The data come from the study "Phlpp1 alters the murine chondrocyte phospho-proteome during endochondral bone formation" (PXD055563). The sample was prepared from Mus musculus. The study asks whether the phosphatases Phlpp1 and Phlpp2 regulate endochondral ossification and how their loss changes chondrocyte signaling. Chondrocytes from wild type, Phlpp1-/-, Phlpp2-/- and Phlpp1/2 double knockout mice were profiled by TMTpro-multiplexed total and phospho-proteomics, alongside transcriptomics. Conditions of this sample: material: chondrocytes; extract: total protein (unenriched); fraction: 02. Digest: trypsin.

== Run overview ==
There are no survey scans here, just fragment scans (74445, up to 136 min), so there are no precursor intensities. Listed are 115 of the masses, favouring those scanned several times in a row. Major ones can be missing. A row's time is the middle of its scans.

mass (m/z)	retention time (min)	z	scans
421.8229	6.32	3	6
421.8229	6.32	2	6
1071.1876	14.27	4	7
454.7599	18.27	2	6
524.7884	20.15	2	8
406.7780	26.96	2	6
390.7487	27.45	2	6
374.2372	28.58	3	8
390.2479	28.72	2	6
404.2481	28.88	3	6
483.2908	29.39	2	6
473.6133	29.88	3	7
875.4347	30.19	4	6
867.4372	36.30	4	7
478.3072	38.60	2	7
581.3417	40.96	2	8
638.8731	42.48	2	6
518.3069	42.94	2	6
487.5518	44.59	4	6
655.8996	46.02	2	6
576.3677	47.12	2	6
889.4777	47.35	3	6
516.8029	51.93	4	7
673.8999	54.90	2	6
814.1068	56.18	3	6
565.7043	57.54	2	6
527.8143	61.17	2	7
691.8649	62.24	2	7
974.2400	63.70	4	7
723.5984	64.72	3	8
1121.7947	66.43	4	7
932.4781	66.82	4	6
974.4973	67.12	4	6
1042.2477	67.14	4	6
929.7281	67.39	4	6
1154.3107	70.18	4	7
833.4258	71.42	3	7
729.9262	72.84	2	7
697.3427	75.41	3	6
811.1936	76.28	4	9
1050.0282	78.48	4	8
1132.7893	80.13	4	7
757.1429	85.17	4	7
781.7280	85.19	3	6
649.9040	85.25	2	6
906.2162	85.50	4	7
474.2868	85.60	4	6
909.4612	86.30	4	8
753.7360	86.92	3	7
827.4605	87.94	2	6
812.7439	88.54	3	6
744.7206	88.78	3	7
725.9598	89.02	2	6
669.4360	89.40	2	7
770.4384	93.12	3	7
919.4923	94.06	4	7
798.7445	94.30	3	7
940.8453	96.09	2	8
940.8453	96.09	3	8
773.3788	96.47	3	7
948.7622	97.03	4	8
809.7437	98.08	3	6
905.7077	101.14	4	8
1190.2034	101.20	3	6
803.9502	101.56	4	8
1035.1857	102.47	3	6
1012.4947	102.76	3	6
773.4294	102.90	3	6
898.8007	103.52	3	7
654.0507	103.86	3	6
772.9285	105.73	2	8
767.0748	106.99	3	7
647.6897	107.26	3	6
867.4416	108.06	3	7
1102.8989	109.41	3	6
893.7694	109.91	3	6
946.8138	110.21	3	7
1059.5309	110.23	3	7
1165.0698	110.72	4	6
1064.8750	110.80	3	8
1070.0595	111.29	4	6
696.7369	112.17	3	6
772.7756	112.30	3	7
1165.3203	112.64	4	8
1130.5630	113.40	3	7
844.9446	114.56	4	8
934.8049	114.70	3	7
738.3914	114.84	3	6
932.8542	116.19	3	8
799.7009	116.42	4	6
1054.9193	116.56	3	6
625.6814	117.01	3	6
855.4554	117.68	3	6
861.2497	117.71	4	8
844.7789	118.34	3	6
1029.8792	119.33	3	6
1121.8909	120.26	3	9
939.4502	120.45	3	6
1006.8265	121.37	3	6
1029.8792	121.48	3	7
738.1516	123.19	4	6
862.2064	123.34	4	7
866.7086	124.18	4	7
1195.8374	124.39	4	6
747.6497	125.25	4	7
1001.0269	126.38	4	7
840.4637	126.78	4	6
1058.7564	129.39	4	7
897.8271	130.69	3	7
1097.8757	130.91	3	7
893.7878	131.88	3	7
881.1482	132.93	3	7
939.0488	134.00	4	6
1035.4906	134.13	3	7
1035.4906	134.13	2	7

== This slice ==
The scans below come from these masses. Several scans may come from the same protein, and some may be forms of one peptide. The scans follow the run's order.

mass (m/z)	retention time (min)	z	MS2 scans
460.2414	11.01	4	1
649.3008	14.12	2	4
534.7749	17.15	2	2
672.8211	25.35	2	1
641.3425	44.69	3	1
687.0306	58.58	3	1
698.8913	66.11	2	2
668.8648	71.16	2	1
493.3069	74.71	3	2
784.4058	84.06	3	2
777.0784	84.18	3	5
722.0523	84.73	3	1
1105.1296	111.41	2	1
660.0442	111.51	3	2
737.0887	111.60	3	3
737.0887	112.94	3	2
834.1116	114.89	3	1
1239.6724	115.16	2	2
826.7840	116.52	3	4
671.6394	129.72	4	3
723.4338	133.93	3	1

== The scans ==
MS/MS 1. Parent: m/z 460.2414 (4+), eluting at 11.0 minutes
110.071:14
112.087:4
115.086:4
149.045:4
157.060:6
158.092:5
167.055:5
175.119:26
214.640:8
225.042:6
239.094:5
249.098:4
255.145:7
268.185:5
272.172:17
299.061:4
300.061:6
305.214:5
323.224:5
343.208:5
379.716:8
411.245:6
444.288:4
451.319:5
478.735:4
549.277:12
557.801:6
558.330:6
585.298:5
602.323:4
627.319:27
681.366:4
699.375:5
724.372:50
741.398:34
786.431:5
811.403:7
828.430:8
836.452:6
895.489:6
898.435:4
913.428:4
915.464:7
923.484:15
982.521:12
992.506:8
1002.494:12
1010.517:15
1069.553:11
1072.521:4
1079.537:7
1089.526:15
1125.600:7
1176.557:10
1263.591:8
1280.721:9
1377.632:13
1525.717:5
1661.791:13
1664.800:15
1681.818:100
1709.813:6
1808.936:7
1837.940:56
Ion assignments: y1 = 175.12; y2 = 272.17; y3(2+) = 214.64; y6 = 741.40; y7 = 828.43; y8 = 915.46; y9 = 1002.49; y10 = 1089.53; y11 = 1176.56; y12 = 1263.59; y13 = 1377.63; b5 = 836.45; b6 = 923.48; b7 = 1010.52; b8(2+) = 549.28; y1-17 = 158.09; y2-17 = 255.15; y3-17 = 411.25; y5-17 = 627.32; y6-17 = 724.37; y7-17 = 811.40; y8-17 = 898.44; b2-17 = 558.33; b7-18 = 992.51; b8-18 = 1079.54; a6 = 895.49; a7 = 982.52; p = 1837.94; Imm-R-17 = 112.09; tag ion = 305.21
Best hit: [+304.2071]-RNSSSSSSPSERPR
Confidence in the match: 99%
Source protein: Echinoderm microtubule-associated protein-like 3 (Eml3, Q8VC03)

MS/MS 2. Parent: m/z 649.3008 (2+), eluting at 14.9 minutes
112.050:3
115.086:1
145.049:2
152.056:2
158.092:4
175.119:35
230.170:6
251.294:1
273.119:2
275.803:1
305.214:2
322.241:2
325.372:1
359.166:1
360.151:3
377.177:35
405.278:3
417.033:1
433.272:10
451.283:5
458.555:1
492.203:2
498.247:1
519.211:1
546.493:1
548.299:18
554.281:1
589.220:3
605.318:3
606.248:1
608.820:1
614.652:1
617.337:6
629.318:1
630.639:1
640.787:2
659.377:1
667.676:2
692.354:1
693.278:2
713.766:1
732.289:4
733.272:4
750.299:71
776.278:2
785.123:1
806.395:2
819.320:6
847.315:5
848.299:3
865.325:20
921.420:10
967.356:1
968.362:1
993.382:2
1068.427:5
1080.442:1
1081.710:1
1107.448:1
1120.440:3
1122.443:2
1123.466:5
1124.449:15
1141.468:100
Ion assignments: y1 = 175.12; y3 = 377.18; y4 = 492.20; y5 = 606.25; y6 = 693.28; y7 = 750.30; y8 = 865.33; b1 = 433.27; b2 = 548.30; b3 = 605.32; b4 = 692.35; b5 = 806.40; b6 = 921.42; y1-17 = 158.09; y2-17 = 273.12; y3-18 = 359.17; y3-17 = 360.15; y5-17 = 589.22; y7-18 = 732.29; y7-17 = 733.27; y8-18 = 847.32; y8-17 = 848.30; a1 = 405.28; p-17(2+) = 640.79; tag ion = 305.21
Best hit: [+304.2071]-QN[+0.9840]GSNDSDR
Confidence in the match: 99%
Source protein: Lamina-associated polypeptide 2, isoforms alpha/zeta (Tmpo, Q61033)

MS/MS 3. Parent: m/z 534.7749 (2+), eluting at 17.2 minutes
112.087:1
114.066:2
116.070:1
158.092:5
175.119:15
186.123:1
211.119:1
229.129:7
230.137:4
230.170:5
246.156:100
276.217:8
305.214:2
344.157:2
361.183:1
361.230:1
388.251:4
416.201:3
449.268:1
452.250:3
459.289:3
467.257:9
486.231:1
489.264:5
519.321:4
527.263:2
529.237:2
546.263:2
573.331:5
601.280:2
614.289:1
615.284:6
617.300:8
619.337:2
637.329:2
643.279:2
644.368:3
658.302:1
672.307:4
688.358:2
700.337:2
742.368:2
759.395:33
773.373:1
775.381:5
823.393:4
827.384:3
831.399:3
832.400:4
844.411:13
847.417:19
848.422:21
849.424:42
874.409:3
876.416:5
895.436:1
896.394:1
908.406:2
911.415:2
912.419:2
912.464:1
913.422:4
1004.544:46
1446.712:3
Ion assignments: y1 = 175.12; y2 = 246.16; y3 = 361.18; y5 = 546.26; y6 = 617.30; b1 = 452.25; b3 = 637.33; b5 = 823.39; y1-17 = 158.09; y2-17 = 229.13; y3-17 = 344.16; y5-17 = 529.24; b2-64 = 459.29; b3-64 = 573.33; b4-64 = 644.37; b5-64 = 759.40; b6-18 = 876.42; Imm-R-17 = 112.09; tag ion = 305.21
Best hit: [+304.2071]-M[+15.9949]ANADAR
Confidence in the match: 99%
Source protein: Procollagen-lysine,2-oxoglutarate 5-dioxygenase 1 (Plod1, Q9R0E2)

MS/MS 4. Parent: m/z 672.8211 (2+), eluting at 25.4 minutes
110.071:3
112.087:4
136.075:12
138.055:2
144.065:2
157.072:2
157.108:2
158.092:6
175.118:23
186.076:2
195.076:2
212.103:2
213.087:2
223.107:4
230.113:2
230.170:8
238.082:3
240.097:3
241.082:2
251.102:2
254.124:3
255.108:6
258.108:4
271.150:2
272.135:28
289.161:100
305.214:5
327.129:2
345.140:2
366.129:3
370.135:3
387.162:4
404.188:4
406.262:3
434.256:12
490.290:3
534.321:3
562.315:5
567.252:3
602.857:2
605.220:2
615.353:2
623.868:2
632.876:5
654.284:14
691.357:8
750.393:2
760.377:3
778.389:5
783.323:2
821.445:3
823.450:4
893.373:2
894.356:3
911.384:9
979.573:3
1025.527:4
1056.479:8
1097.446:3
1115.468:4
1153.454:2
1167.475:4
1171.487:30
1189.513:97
Ion assignments: y1 = 175.12; y2 = 289.16; y3 = 404.19; y4 = 567.25; y5 = 654.28; y6 = 783.32; y7 = 911.38; b1 = 434.26; b2 = 562.32; b3 = 691.36; b4 = 778.39; b6 = 1056.48; y1-18 = 157.11; y1-17 = 158.09; y2-18 = 271.15; y2-17 = 272.14; y3-17 = 387.16; y7-18 = 893.37; y7-17 = 894.36; b4-18 = 760.38; a1 = 406.26; a2 = 534.32; a4 = 750.39; int. SY-28 = 223.11; int. QE-28 = 230.11; int. QE-18 = 240.10; int. SY = 251.10; int. QE = 258.11; int. QES-18 = 327.13; int. QES = 345.14; int. SYD = 366.13; Imm-R-17 = 112.09; Imm-Y = 136.08; tag ion = 305.21
Best hit: [+304.2071]-EQESYDNR
Confidence in the match: 99%
Source protein: Corepressor interacting with RBPJ 1 (Cir1, Q9DA19)

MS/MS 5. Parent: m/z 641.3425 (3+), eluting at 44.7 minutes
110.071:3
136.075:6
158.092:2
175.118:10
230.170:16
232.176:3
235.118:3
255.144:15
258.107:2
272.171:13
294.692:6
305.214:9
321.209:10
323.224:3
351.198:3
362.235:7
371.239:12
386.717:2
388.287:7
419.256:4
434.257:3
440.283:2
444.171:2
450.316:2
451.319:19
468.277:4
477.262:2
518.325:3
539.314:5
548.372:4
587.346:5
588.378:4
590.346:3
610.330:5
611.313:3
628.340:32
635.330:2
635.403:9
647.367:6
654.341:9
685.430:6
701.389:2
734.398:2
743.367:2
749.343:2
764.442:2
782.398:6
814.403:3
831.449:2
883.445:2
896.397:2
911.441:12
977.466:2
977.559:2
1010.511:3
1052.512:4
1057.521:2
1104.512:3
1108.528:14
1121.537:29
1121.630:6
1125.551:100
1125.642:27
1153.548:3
Ion assignments: no ion series assigned
Best hit: unknown

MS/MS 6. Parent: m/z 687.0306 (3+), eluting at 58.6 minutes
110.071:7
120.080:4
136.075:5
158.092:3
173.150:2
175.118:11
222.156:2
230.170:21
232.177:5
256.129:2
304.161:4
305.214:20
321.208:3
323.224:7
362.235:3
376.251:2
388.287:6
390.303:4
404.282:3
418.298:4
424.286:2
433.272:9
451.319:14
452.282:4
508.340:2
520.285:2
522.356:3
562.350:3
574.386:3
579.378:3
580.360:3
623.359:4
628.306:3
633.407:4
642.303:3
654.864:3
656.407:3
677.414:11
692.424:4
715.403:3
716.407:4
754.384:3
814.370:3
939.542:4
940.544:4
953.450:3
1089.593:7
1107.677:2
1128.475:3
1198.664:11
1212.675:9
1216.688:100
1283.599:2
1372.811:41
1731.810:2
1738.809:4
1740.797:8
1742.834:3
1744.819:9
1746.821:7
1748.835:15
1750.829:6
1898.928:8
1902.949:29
Ion assignments: y1 = 451.32; y2 = 580.36; y3 = 677.41; y8(2+) = 623.36; b1 = 452.28; b4 = 814.37; b8 = 1283.60; b8(2+) = 642.30; y2-18 = 562.35; b5-17 = 953.45; a1 = 424.29; Imm-F = 120.08; tag ion = 305.21
Best hit: [+304.2071]-FC[+57.0215]SDRPSEVPEK[+304.2071]
Confidence in the match: 90%
Source protein: Acyl-coenzyme A diphosphatase NUDT19 (Nudt19, P11930)

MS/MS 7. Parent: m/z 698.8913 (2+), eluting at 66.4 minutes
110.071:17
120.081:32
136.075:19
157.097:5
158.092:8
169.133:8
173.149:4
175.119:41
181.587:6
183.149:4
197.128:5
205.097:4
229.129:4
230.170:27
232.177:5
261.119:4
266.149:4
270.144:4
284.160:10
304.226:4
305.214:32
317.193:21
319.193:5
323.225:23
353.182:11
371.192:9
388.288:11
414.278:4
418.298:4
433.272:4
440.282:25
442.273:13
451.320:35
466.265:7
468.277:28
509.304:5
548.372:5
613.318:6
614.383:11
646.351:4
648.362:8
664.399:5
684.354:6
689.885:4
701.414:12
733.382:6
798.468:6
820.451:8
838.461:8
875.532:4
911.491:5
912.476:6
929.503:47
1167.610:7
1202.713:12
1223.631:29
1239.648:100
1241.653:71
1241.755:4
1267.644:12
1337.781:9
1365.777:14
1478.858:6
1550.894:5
Ion assignments: y1 = 175.12; y3 = 317.19; y6 = 646.35; y7 = 733.38; y9 = 929.50; b1 = 468.28; b3 = 664.40; b5 = 838.46; y1-17 = 158.09; y2-17 = 229.13; y9-18 = 911.49; y9-17 = 912.48; b5-18 = 820.45; a1 = 440.28; p-18(2+) = 689.89; int. PVS-18 = 266.15; int. PVS = 284.16; int. PVSS = 371.19; int. PVSSIE = 613.32; Imm-Y = 136.08; tag ion = 305.21
Best hit: [+304.2071]-YPVSSIEAAR
Confidence in the match: 99%
Source protein: Lamina-associated polypeptide 2, isoforms alpha/zeta (Tmpo, Q61033)

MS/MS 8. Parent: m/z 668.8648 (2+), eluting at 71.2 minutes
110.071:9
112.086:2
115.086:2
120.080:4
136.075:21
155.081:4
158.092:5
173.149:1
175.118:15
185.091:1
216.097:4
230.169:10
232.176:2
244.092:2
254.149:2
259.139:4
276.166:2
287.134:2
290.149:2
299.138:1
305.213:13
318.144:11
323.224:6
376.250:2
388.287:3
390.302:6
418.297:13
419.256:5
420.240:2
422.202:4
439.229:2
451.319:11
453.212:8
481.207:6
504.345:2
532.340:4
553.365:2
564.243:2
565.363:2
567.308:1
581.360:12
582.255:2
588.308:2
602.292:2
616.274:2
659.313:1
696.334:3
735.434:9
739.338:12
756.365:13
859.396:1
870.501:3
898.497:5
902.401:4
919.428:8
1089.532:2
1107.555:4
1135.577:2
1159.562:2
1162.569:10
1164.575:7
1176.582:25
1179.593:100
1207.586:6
Ion assignments: y1 = 175.12; y2 = 276.17; y3 = 439.23; y4 = 602.29; y5 = 659.31; y6 = 756.37; y7 = 919.43; b1 = 418.30; b2 = 581.36; b4 = 735.43; b5 = 898.50; y1-17 = 158.09; y2-17 = 259.14; y3-17 = 422.20; y6-17 = 739.34; y7-17 = 902.40; a1 = 390.30; a2 = 553.37; a5 = 870.50; int. YPG = 318.14; int. YPGY = 481.21; int. PGYYT = 582.26; Imm-R-17 = 112.09; Imm-Y = 136.08; tag ion = 305.21
Best hit: [+304.2071]-LYPGYYTR
Confidence in the match: 99%
Source protein: Procollagen-lysine,2-oxoglutarate 5-dioxygenase 1 (Plod1, Q9R0E2)

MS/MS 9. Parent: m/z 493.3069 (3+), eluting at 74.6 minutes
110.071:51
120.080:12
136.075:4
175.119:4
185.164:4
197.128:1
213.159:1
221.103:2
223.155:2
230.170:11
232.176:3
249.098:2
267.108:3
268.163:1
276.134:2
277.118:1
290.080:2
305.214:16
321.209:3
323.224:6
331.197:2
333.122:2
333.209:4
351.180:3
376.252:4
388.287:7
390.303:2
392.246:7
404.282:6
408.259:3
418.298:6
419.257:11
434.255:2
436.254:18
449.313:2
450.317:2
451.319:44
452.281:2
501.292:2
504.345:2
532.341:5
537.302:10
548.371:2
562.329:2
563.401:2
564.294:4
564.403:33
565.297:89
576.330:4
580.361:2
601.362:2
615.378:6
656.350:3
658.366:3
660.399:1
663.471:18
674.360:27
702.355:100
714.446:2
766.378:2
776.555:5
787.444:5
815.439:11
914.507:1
Ion assignments: y1 = 451.32; y2 = 564.40; y3 = 663.47; y4 = 776.56; b1 = 436.25; b2 = 565.30; b3 = 702.36; b4 = 815.44; b5 = 914.51; a1 = 408.26; a2 = 537.30; a3 = 674.36; a4 = 787.44; int. LV-28 = 185.16; int. LV = 213.16; int. EH-18 = 249.10; int. EH = 267.11; Imm-H = 110.07; tag ion = 305.21
Best hit: [+304.2071]-MEHLVLK[+304.2071]
Confidence in the match: 99%
Source protein: Cyclin-A2 (Ccna2, P51943)

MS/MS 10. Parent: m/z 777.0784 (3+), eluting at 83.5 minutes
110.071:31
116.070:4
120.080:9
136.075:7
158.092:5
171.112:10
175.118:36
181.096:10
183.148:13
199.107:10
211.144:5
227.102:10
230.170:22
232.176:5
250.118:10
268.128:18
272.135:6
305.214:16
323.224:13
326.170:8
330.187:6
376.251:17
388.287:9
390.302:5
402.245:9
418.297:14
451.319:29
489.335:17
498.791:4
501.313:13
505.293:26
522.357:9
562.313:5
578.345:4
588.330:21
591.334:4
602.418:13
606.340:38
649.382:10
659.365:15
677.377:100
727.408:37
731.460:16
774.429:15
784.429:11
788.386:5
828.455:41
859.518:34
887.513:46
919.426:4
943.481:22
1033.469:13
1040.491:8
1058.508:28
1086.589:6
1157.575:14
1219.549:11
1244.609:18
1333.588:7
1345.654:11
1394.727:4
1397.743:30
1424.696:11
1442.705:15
Ion assignments: y1 = 175.12; y3 = 402.25; y4 = 501.31; y6 = 727.41; y7 = 828.46; y8 = 943.48; y9 = 1058.51; y10 = 1157.58; y11 = 1244.61; y12 = 1345.65; y13 = 1442.71; b1 = 376.25; b2 = 505.29; b3 = 606.34; b4 = 677.38; b5 = 774.43; b6 = 887.51; y1-17 = 158.09; y2-17 = 272.14; y9-18 = 1040.49; y13-18 = 1424.70; b3-18 = 588.33; b4-18 = 659.37; a3 = 578.35; a4 = 649.38; a6 = 859.52; int. PT-28 = 171.11; int. PT-18 = 181.10; int. PL-28 = 183.15; int. PT = 199.11; int. PL = 211.14; int. PE = 227.10; int. PEV = 326.17; tag ion = 305.21
Best hit: [+304.2071]-AETAPLPTSVDDTPEVLNR
Confidence in the match: 99%
Source protein: Phosphatidate cytidylyltransferase 2 (Cds2, Q99L43)

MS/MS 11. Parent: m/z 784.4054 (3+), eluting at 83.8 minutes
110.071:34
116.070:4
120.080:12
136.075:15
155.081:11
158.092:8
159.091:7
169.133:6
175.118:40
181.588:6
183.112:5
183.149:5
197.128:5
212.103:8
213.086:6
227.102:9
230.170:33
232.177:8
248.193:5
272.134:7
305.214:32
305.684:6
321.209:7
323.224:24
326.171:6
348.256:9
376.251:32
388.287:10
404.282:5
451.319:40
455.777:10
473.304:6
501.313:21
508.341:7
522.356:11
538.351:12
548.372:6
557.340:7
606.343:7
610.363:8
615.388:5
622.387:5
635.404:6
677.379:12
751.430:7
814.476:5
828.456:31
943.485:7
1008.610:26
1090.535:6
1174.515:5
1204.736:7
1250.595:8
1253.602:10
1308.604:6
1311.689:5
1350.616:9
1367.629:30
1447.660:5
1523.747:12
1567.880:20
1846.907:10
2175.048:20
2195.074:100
Relative to scan 10, this peptide measures about 21.98 Da heavier. Shared peaks include scan 10's b1, b3, b4, y1, y4, y7 and y8. Moved by the same mass: scan 10's y12 to 1367.63.
Ion assignments: y1 = 175.12; y4 = 501.31; y7 = 828.46; y8 = 943.49; y12 = 1367.63; y17 = 1846.91; b1 = 376.25; b3 = 606.34; b4 = 677.38; b12 = 1523.75; y1-17 = 158.09; y2-17 = 272.13; y12-17 = 1350.62; y13-17 = 1447.66; a1 = 348.26; int. PEV = 326.17; tag ion = 305.21
Best hit: [+304.2071]-AETAPLPTSVDDTPEVLNR with a sodium ion in place of a proton (+21.982 Da) (unlocalised)
Confidence in the match: 90%
Source protein: Phosphatidate cytidylyltransferase 2 (Cds2, Q99L43)

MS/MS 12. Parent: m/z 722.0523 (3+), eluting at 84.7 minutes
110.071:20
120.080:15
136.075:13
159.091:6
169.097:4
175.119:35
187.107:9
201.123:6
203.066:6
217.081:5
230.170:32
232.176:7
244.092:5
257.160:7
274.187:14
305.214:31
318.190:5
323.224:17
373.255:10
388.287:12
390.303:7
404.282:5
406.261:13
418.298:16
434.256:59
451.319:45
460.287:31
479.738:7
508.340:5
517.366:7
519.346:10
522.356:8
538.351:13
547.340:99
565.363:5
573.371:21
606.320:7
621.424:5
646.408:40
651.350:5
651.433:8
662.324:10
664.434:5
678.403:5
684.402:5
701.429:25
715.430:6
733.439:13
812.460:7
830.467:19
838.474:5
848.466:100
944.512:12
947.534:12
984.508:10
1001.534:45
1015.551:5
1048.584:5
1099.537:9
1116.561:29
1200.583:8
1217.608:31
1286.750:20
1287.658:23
Ion assignments: y1 = 175.12; y2 = 274.19; y3 = 373.26; y4 = 460.29; y5 = 573.37; y6 = 701.43; y7 = 830.47; y8 = 944.51; y9 = 1001.53; y10 = 1116.56; y11 = 1217.61; b1 = 434.26; b2 = 547.34; b3 = 646.41; b4 = 733.44; b5 = 848.47; b6 = 947.53; b7 = 1048.58; y2-17 = 257.16; y6-17 = 684.40; y7-18 = 812.46; y9-17 = 984.51; y10-17 = 1099.54; y11-17 = 1200.58; b4-18 = 715.43; a1 = 406.26; a2 = 519.35; int. VS-18 = 169.10; int. VS = 187.11; int. VT = 201.12; int. SD = 203.07; int. TD = 217.08; int. NE = 244.09; tag ion = 305.21
Best hit: [+304.2071]-EIVSDVTDGNEQLSVVR
Confidence in the match: 99%
Source protein: Echinoderm microtubule-associated protein-like 3 (Eml3, Q8VC03)

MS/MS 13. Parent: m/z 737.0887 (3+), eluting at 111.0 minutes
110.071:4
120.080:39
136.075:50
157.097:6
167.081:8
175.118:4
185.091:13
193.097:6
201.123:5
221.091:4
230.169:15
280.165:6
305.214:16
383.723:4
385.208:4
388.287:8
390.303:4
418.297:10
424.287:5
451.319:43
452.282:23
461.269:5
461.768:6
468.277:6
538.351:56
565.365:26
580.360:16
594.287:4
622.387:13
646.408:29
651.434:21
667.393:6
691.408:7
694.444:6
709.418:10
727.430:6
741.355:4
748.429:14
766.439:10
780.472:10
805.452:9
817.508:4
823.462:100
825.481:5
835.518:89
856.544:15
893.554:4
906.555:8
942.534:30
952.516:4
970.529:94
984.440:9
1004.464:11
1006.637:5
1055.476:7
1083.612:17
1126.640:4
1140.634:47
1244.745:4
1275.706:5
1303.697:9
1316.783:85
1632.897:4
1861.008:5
Ion assignments: y1 = 451.32; y2 = 538.35; y3 = 651.43; y5 = 835.52; y6 = 906.56; y8 = 1126.64; b1 = 452.28; b2 = 565.37; b3 = 622.39; b4 = 709.42; b5 = 766.44; b6 = 823.46; b7 = 970.53; b8 = 1083.61; b9 = 1140.63; b10 = 1303.70; y5-18 = 817.51; b4-18 = 691.41; b5-18 = 748.43; b6-18 = 805.45; b7-18 = 952.52; a1 = 424.29; a7 = 942.53; a10 = 1275.71; int. PS-28 = 157.10; int. PS-18 = 167.08; int. PS = 185.09; int. GY-28 = 193.10; int. SL = 201.12; int. GY = 221.09; int. PSLS = 385.21; Imm-F = 120.08; Imm-Y = 136.08; tag ion = 305.21
Best hit: [+304.2071]-FLGSGGFIGYAPSLSK[+304.2071]
Confidence in the match: 99%
Source protein: Procollagen-lysine,2-oxoglutarate 5-dioxygenase 1 (Plod1, Q9R0E2)

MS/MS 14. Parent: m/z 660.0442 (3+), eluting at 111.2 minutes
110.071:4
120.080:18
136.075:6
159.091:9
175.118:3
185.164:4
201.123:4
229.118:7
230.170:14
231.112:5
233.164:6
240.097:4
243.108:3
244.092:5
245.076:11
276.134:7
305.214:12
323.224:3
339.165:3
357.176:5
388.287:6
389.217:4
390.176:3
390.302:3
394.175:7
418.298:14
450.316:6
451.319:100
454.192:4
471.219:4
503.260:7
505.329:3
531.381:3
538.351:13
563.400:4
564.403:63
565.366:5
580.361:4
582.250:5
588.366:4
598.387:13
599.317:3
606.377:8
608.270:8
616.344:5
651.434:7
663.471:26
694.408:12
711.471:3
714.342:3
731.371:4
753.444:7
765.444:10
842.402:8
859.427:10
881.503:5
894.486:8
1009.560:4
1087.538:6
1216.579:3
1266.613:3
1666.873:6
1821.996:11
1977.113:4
Ion assignments: y1 = 451.32; y2 = 564.40; y3 = 663.47; b3 = 389.22; b4 = 503.26; b5 = 616.34; b6 = 731.37; b8 = 859.43; b10 = 1087.54; b11 = 1216.58; b5-17 = 599.32; b6-17 = 714.34; b8-17 = 842.40; a2 = 233.16; int. LD-28 = 201.12; int. LD = 229.12; int. QN = 243.11; int. DGA = 244.09; int. DE = 245.08; int. FQ = 276.13; int. LDGA = 357.18; int. FQN = 390.18; int. QNLD = 471.22; Imm-F = 120.08; tag ion = 305.21
Best hit: IFQNLDGALDEVVLK[+304.2071]
Confidence in the match: 99%
Source protein: Procollagen-lysine,2-oxoglutarate 5-dioxygenase 1 (Plod1, Q9R0E2)

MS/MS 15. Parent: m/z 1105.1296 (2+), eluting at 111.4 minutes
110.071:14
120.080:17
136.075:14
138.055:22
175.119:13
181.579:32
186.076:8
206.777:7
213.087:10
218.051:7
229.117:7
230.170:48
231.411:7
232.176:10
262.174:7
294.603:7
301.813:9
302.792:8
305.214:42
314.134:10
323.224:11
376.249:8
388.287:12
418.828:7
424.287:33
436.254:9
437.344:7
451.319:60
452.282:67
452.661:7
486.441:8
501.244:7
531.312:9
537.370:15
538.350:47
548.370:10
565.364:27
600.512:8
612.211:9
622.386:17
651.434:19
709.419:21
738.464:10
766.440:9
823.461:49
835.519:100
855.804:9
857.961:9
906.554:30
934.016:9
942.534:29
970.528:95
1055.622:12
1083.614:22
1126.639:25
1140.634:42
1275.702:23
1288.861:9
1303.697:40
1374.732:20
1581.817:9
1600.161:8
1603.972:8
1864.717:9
The same neutral mass as scan 13, in a different charge state and at about the same time. The peaks in common include that scan's b9, b10, y1, y2, y3, y5, y6 and y8.
Ion assignments: y1 = 451.32; y2 = 538.35; y3 = 651.43; y4 = 738.46; y5 = 835.52; y6 = 906.55; y8 = 1126.64; b1 = 452.28; b2 = 565.36; b3 = 622.39; b4 = 709.42; b5 = 766.44; b6 = 823.46; b7 = 970.53; b8 = 1083.61; b9 = 1140.63; b10 = 1303.70; b11 = 1374.73; a1 = 424.29; a2 = 537.37; a7 = 942.53; a8 = 1055.62; a10 = 1275.70; Imm-F = 120.08; Imm-Y = 136.08; tag ion = 305.21
Best hit: [+304.2071]-FLGSGGFIGYAPSLSK[+304.2071]
Confidence in the match: 99%
Source protein: Procollagen-lysine,2-oxoglutarate 5-dioxygenase 1 (Plod1, Q9R0E2)

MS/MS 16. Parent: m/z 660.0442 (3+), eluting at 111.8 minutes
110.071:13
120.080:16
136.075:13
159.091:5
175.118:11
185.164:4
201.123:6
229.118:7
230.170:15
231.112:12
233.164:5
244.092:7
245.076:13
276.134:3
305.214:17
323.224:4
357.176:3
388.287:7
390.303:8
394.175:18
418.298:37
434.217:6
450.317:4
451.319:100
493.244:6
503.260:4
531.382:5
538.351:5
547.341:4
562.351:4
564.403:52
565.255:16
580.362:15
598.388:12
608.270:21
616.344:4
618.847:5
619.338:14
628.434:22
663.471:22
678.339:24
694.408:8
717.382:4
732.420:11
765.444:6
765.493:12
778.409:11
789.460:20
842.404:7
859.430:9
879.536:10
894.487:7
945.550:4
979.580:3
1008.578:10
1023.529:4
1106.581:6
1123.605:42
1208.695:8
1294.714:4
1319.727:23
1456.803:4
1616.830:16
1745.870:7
The same precursor as scan 14. The peaks in common include scan 14's b4, b5, b8, y1, y2 and y3.
Ion assignments: y1 = 451.32; y2 = 564.40; y3 = 663.47; b4 = 503.26; b5 = 616.34; b8 = 859.43; b8-17 = 842.40; a2 = 233.16; int. DGA = 244.09; int. LDGA = 357.18; Imm-F = 120.08; tag ion = 305.21
Best hit: IFQNLDGALDEVVLK[+304.2071]
Confidence in the match: 90%
Source protein: Procollagen-lysine,2-oxoglutarate 5-dioxygenase 1 (Plod1, Q9R0E2)

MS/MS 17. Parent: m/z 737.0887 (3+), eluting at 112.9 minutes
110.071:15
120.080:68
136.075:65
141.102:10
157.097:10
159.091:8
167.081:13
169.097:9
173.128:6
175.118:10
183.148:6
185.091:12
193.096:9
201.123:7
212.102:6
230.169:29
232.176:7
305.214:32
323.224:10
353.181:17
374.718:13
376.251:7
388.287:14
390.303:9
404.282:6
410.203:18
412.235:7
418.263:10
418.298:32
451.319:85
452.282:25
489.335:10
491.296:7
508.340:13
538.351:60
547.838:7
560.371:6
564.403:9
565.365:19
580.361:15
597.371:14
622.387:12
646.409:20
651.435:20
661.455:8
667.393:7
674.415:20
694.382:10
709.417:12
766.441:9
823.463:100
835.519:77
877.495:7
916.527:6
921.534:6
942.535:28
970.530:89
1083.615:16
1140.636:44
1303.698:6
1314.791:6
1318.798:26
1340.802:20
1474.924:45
The same precursor as scan 13, but 2 min later. The peaks in common include that scan's b7, b8, b9, b10, y1, y2, y3 and y5.
Ion assignments: y1 = 451.32; y2 = 538.35; y3 = 651.44; y5 = 835.52; y5(2+) = 418.26; b1 = 452.28; b2 = 565.37; b3 = 622.39; b4 = 709.42; b5 = 766.44; b6 = 823.46; b7 = 970.53; b8 = 1083.62; b9 = 1140.64; b10 = 1303.70; a7 = 942.54; int. AP-28 = 141.10; int. PS-28 = 157.10; int. PS-18 = 167.08; int. AP = 169.10; int. SL-28 = 173.13; int. PS = 185.09; int. SL = 201.12; Imm-F = 120.08; Imm-Y = 136.08; tag ion = 305.21
Best hit: [+304.2071]-FLGSGGFIGYAPSLSK[+304.2071]
Confidence in the match: 99%
Source protein: Procollagen-lysine,2-oxoglutarate 5-dioxygenase 1 (Plod1, Q9R0E2)

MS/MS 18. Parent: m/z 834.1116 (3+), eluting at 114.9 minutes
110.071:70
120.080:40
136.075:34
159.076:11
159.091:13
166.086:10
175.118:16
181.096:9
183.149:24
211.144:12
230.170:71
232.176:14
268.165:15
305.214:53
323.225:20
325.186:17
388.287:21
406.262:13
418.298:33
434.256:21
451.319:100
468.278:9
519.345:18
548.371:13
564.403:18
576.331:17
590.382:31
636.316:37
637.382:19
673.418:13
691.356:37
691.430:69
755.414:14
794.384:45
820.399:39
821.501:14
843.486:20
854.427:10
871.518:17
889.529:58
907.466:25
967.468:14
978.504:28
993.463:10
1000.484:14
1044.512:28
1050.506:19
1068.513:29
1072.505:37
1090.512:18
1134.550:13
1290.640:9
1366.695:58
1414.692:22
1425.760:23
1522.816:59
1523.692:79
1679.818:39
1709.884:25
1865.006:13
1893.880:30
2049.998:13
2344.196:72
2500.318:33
Ion assignments: y1 = 451.32; y3 = 637.38; y5 = 821.50; y10 = 1425.76; y11 = 1522.82; y15 = 1865.01; b1 = 434.26; b3 = 636.32; b5 = 794.38; b6 = 907.47; b7 = 978.50; b13 = 1679.82; b17 = 2050.00; a1 = 406.26; p = 2500.32; Imm-W = 159.09; tag ion = 305.21
Best hit: [+304.2071]-ESDTGLAPPALWDLAADK[+304.2071] with a sodium ion in place of a proton (+21.982 Da) (unlocalised)
Confidence in the match: 90%
Source protein: 26S proteasome regulatory subunit 7 (Psmc2, P46471)

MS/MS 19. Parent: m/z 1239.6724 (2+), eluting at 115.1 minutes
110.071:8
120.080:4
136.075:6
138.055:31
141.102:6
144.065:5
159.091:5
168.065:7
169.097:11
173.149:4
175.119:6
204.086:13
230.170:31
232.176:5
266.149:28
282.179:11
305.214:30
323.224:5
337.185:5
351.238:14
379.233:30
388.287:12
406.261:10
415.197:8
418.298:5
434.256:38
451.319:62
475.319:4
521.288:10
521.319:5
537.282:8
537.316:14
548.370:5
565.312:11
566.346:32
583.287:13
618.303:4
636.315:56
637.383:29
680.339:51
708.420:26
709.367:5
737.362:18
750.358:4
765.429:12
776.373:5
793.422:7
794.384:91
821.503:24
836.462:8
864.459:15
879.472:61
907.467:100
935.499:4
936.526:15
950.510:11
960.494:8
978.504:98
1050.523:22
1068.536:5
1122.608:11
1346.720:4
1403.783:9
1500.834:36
Relative to scan 18, the neutral mass is about 21.98 Da lighter. The peaks in common include scan 18's b1, b3, b5, b6, b7, y1, y3 and y5. Shifted by that mass: that scan's y10 to 1403.78, y11 to 1500.83.
Ion assignments: y1 = 451.32; y2 = 566.35; y3 = 637.38; y4 = 708.42; y5 = 821.50; y6 = 936.53; y7 = 1122.61; y10 = 1403.78; y11 = 1500.83; b1 = 434.26; b2 = 521.29; b3 = 636.32; b4 = 737.36; b5 = 794.38; b6 = 907.47; b7 = 978.50; b3-18 = 618.30; b5-18 = 776.37; b7-18 = 960.49; a1 = 406.26; a4 = 709.37; a6 = 879.47; a7 = 950.51; int. AP-28 = 141.10; int. AP = 169.10; int. APP = 266.15; int. LAP = 282.18; int. APPA = 337.19; int. LAPP = 379.23; int. LWD = 415.20; int. PPALW = 565.31; int. PALWD = 583.29; int. PPALWD = 680.34; Imm-W = 159.09; tag ion = 305.21
Best hit: [+304.2071]-ESDTGLAPPALWDLAADK[+304.2071]
Confidence in the match: 99%
Source protein: 26S proteasome regulatory subunit 7 (Psmc2, P46471)

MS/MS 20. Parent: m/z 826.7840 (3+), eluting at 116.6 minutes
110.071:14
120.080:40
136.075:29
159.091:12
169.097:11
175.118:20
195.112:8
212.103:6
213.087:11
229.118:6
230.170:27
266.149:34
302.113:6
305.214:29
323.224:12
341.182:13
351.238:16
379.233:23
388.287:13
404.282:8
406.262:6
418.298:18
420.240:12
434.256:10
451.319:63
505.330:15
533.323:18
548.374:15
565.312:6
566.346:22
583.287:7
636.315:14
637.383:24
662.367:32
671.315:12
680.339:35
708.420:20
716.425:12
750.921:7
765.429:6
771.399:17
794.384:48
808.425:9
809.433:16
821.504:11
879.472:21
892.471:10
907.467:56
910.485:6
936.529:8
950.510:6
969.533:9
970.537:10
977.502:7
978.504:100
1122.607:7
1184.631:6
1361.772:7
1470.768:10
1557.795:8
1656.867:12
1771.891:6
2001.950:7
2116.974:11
Same neutral mass as scan 19, in a different charge state, but 2 min later. The peaks in common include that scan's b7, y1, y2, y3, y4, y5, y6 and y7.
Ion assignments: y1 = 451.32; y2 = 566.35; y3 = 637.38; y4 = 708.42; y5 = 821.50; y6 = 936.53; y7 = 1122.61; y11(2+) = 750.92; b1 = 434.26; b3 = 636.32; b5 = 794.38; b6 = 907.47; b7 = 978.50; a1 = 406.26; a6 = 879.47; a7 = 950.51; int. APP = 266.15; int. LAPP = 379.23; int. PPALW = 565.31; int. PALWD = 583.29; int. PPALWD = 680.34; Imm-W = 159.09; tag ion = 305.21
Best hit: [+304.2071]-ESDTGLAPPALWDLAADK[+304.2071]
Confidence in the match: 99%
Source protein: 26S proteasome regulatory subunit 7 (Psmc2, P46471)

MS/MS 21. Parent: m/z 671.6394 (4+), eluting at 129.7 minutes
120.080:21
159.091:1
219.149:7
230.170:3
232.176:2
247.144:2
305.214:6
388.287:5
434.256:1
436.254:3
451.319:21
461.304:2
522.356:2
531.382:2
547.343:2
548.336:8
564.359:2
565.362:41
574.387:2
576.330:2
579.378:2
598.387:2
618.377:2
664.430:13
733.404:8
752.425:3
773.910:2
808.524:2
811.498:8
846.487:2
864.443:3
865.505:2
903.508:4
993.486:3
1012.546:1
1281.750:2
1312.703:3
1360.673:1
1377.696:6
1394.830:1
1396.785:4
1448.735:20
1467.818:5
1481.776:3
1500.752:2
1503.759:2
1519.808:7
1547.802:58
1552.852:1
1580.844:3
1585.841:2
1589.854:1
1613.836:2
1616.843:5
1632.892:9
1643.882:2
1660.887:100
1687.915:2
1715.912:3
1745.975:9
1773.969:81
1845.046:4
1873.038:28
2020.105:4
Ion assignments: y1 = 451.32; y2 = 565.36; y3 = 664.43; y4 = 811.50; y12(3+) = 564.36; b1 = 436.25; b5 = 864.44; b6 = 993.49; b9 = 1377.70; b10 = 1448.74; b11 = 1547.80; b12 = 1660.89; b13 = 1773.97; b14 = 1873.04; b15 = 2020.11; y2-17 = 548.34; b9-17 = 1360.67; a11 = 1519.81; a12 = 1632.89; a13 = 1745.98; a14 = 1845.05; int. VF-28 = 219.15; int. VF = 247.14; Imm-F = 120.08; tag ion = 305.21
Best hit: [+304.2071]-MLAEDELRDAVLLVFVNK[+304.2071]
Confidence in the match: 99%
Source protein: ADP-ribosylation factor 2 (Arf2, Q8BSL7)

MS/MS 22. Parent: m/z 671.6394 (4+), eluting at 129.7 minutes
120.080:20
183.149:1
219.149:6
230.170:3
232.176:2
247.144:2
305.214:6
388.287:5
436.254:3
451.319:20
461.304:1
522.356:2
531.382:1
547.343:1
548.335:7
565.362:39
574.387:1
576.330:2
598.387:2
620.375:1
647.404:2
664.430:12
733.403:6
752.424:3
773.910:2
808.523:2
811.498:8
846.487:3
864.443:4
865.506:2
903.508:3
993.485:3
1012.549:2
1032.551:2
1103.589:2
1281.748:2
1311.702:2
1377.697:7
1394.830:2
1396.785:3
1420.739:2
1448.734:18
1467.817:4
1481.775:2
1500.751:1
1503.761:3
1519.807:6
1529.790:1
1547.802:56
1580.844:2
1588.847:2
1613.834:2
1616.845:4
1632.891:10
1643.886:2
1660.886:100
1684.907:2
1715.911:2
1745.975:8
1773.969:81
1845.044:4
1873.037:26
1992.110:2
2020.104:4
The same precursor as scan 21 and at about the same time. Shared peaks include scan 21's b12, b13, b14, b15, y1, y2, y3 and y4.
Ion assignments: y1 = 451.32; y2 = 565.36; y3 = 664.43; y4 = 811.50; b1 = 436.25; b3 = 620.38; b5 = 864.44; b6 = 993.49; b9 = 1377.70; b10 = 1448.73; b11 = 1547.80; b12 = 1660.89; b13 = 1773.97; b14 = 1873.04; b15 = 2020.10; y2-17 = 548.34; y3-17 = 647.40; b11-18 = 1529.79; a10 = 1420.74; a11 = 1519.81; a12 = 1632.89; a13 = 1745.98; a14 = 1845.04; a15 = 1992.11; int. VF-28 = 219.15; int. VF = 247.14; Imm-F = 120.08; tag ion = 305.21
Best hit: [+304.2071]-MLAEDELRDAVLLVFVNK[+304.2071]
Confidence in the match: 99%
Source protein: ADP-ribosylation factor 2 (Arf2, Q8BSL7)

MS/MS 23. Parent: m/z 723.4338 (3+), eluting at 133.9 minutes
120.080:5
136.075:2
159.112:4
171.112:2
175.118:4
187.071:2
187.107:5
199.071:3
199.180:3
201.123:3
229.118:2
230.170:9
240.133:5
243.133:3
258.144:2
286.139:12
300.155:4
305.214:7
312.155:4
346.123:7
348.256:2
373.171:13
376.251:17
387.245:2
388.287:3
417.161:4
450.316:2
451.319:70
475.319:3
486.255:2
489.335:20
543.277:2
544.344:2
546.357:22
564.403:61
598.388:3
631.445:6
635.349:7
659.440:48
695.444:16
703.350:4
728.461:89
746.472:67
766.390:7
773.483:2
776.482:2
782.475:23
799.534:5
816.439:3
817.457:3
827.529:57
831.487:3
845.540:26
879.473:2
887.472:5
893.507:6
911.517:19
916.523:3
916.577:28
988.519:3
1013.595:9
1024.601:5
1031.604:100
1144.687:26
Ion assignments: y1 = 451.32; y2 = 564.40; y3 = 695.44; y4 = 782.48; y5 = 911.52; y6 = 1024.60; b1 = 376.25; b2 = 489.34; b3 = 546.36; b4 = 659.44; b5 = 746.47; b6 = 845.54; b7 = 916.58; b8 = 1031.60; b9 = 1144.69; y5-18 = 893.51; b5-18 = 728.46; b6-18 = 827.53; b8-18 = 1013.60; a1 = 348.26; a4 = 631.45; int. SV-28 = 159.11; int. IG = 171.11; int. AD = 187.07; int. SV = 187.11; int. LS = 201.12; int. DL = 229.12; int. GLS-18 = 240.13; int. IE = 243.13; int. GLS = 258.14; int. VAD = 286.14; int. ADL = 300.16; int. SVAD = 373.17; tag ion = 305.21
Best hit: [+304.2071]-AIGLSVADLIESMLK[+304.2071]
Confidence in the match: 99%
Source protein: L-lactate dehydrogenase B chain (Ldhb, P16125)

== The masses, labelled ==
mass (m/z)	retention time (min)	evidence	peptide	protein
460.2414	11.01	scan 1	[+304.2071]-RNSSSSSSPSERPR	Eml3
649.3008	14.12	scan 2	[+304.2071]-QN[+0.9840]GSNDSDR	Tmpo
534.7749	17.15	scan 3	[+304.2071]-M[+15.9949]ANADAR	Plod1
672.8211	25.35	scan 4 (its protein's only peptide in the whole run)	[+304.2071]-EQESYDNR	Cir1 (rests on one peptide)
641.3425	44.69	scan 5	not assigned	-
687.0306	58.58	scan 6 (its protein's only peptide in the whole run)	[+304.2071]-FC[+57.0215]SDRPSEVPEK[+304.2071]	Nudt19 (rests on one peptide)
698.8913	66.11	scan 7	[+304.2071]-YPVSSIEAAR	Tmpo
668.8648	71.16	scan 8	[+304.2071]-LYPGYYTR	Plod1
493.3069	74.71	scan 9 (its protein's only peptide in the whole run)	[+304.2071]-MEHLVLK[+304.2071]	Ccna2 (rests on one peptide)
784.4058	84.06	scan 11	[+304.2071]-AETAPLPTSVDDTPEVLNR with a sodium ion in place of a proton (+21.982 Da); the site is not settled	Cds2
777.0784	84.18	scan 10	[+304.2071]-AETAPLPTSVDDTPEVLNR	Cds2
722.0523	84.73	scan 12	[+304.2071]-EIVSDVTDGNEQLSVVR	Eml3
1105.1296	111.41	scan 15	[+304.2071]-FLGSGGFIGYAPSLSK[+304.2071]	Plod1
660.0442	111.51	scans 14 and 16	IFQNLDGALDEVVLK[+304.2071]	Plod1
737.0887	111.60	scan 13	[+304.2071]-FLGSGGFIGYAPSLSK[+304.2071]	Plod1
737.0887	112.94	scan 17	[+304.2071]-FLGSGGFIGYAPSLSK[+304.2071]	Plod1
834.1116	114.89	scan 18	[+304.2071]-ESDTGLAPPALWDLAADK[+304.2071] with a sodium ion in place of a proton (+21.982 Da) (unlocalised)	Psmc2
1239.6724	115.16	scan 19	[+304.2071]-ESDTGLAPPALWDLAADK[+304.2071]	Psmc2
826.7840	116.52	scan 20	[+304.2071]-ESDTGLAPPALWDLAADK[+304.2071]	Psmc2
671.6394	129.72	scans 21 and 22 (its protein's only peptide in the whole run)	[+304.2071]-MLAEDELRDAVLLVFVNK[+304.2071]	Arf2 (rests on one peptide)
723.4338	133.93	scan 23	[+304.2071]-AIGLSVADLIESMLK[+304.2071]	Ldhb

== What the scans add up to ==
- Scans 1 and 12: 2 peptides of Echinoderm microtubule-associated protein-like 3 (Eml3, Q8VC03). These scans cover residues 155-168 and 672-688 of its 897 residues.
- Scans 2 and 7: 2 peptides of Lamina-associated polypeptide 2, isoforms alpha/zeta (Tmpo, Q61033). These scans cover residues 173-181 and 519-528 of its 693 residues.
- Scans 3, 8, 13, 14, 15, 16 and 17: 4 peptides of Procollagen-lysine,2-oxoglutarate 5-dioxygenase 1 (Plod1, Q9R0E2). These scans cover residues 152-167, 207-221, 357-363 and 628-635 of its 728 residues.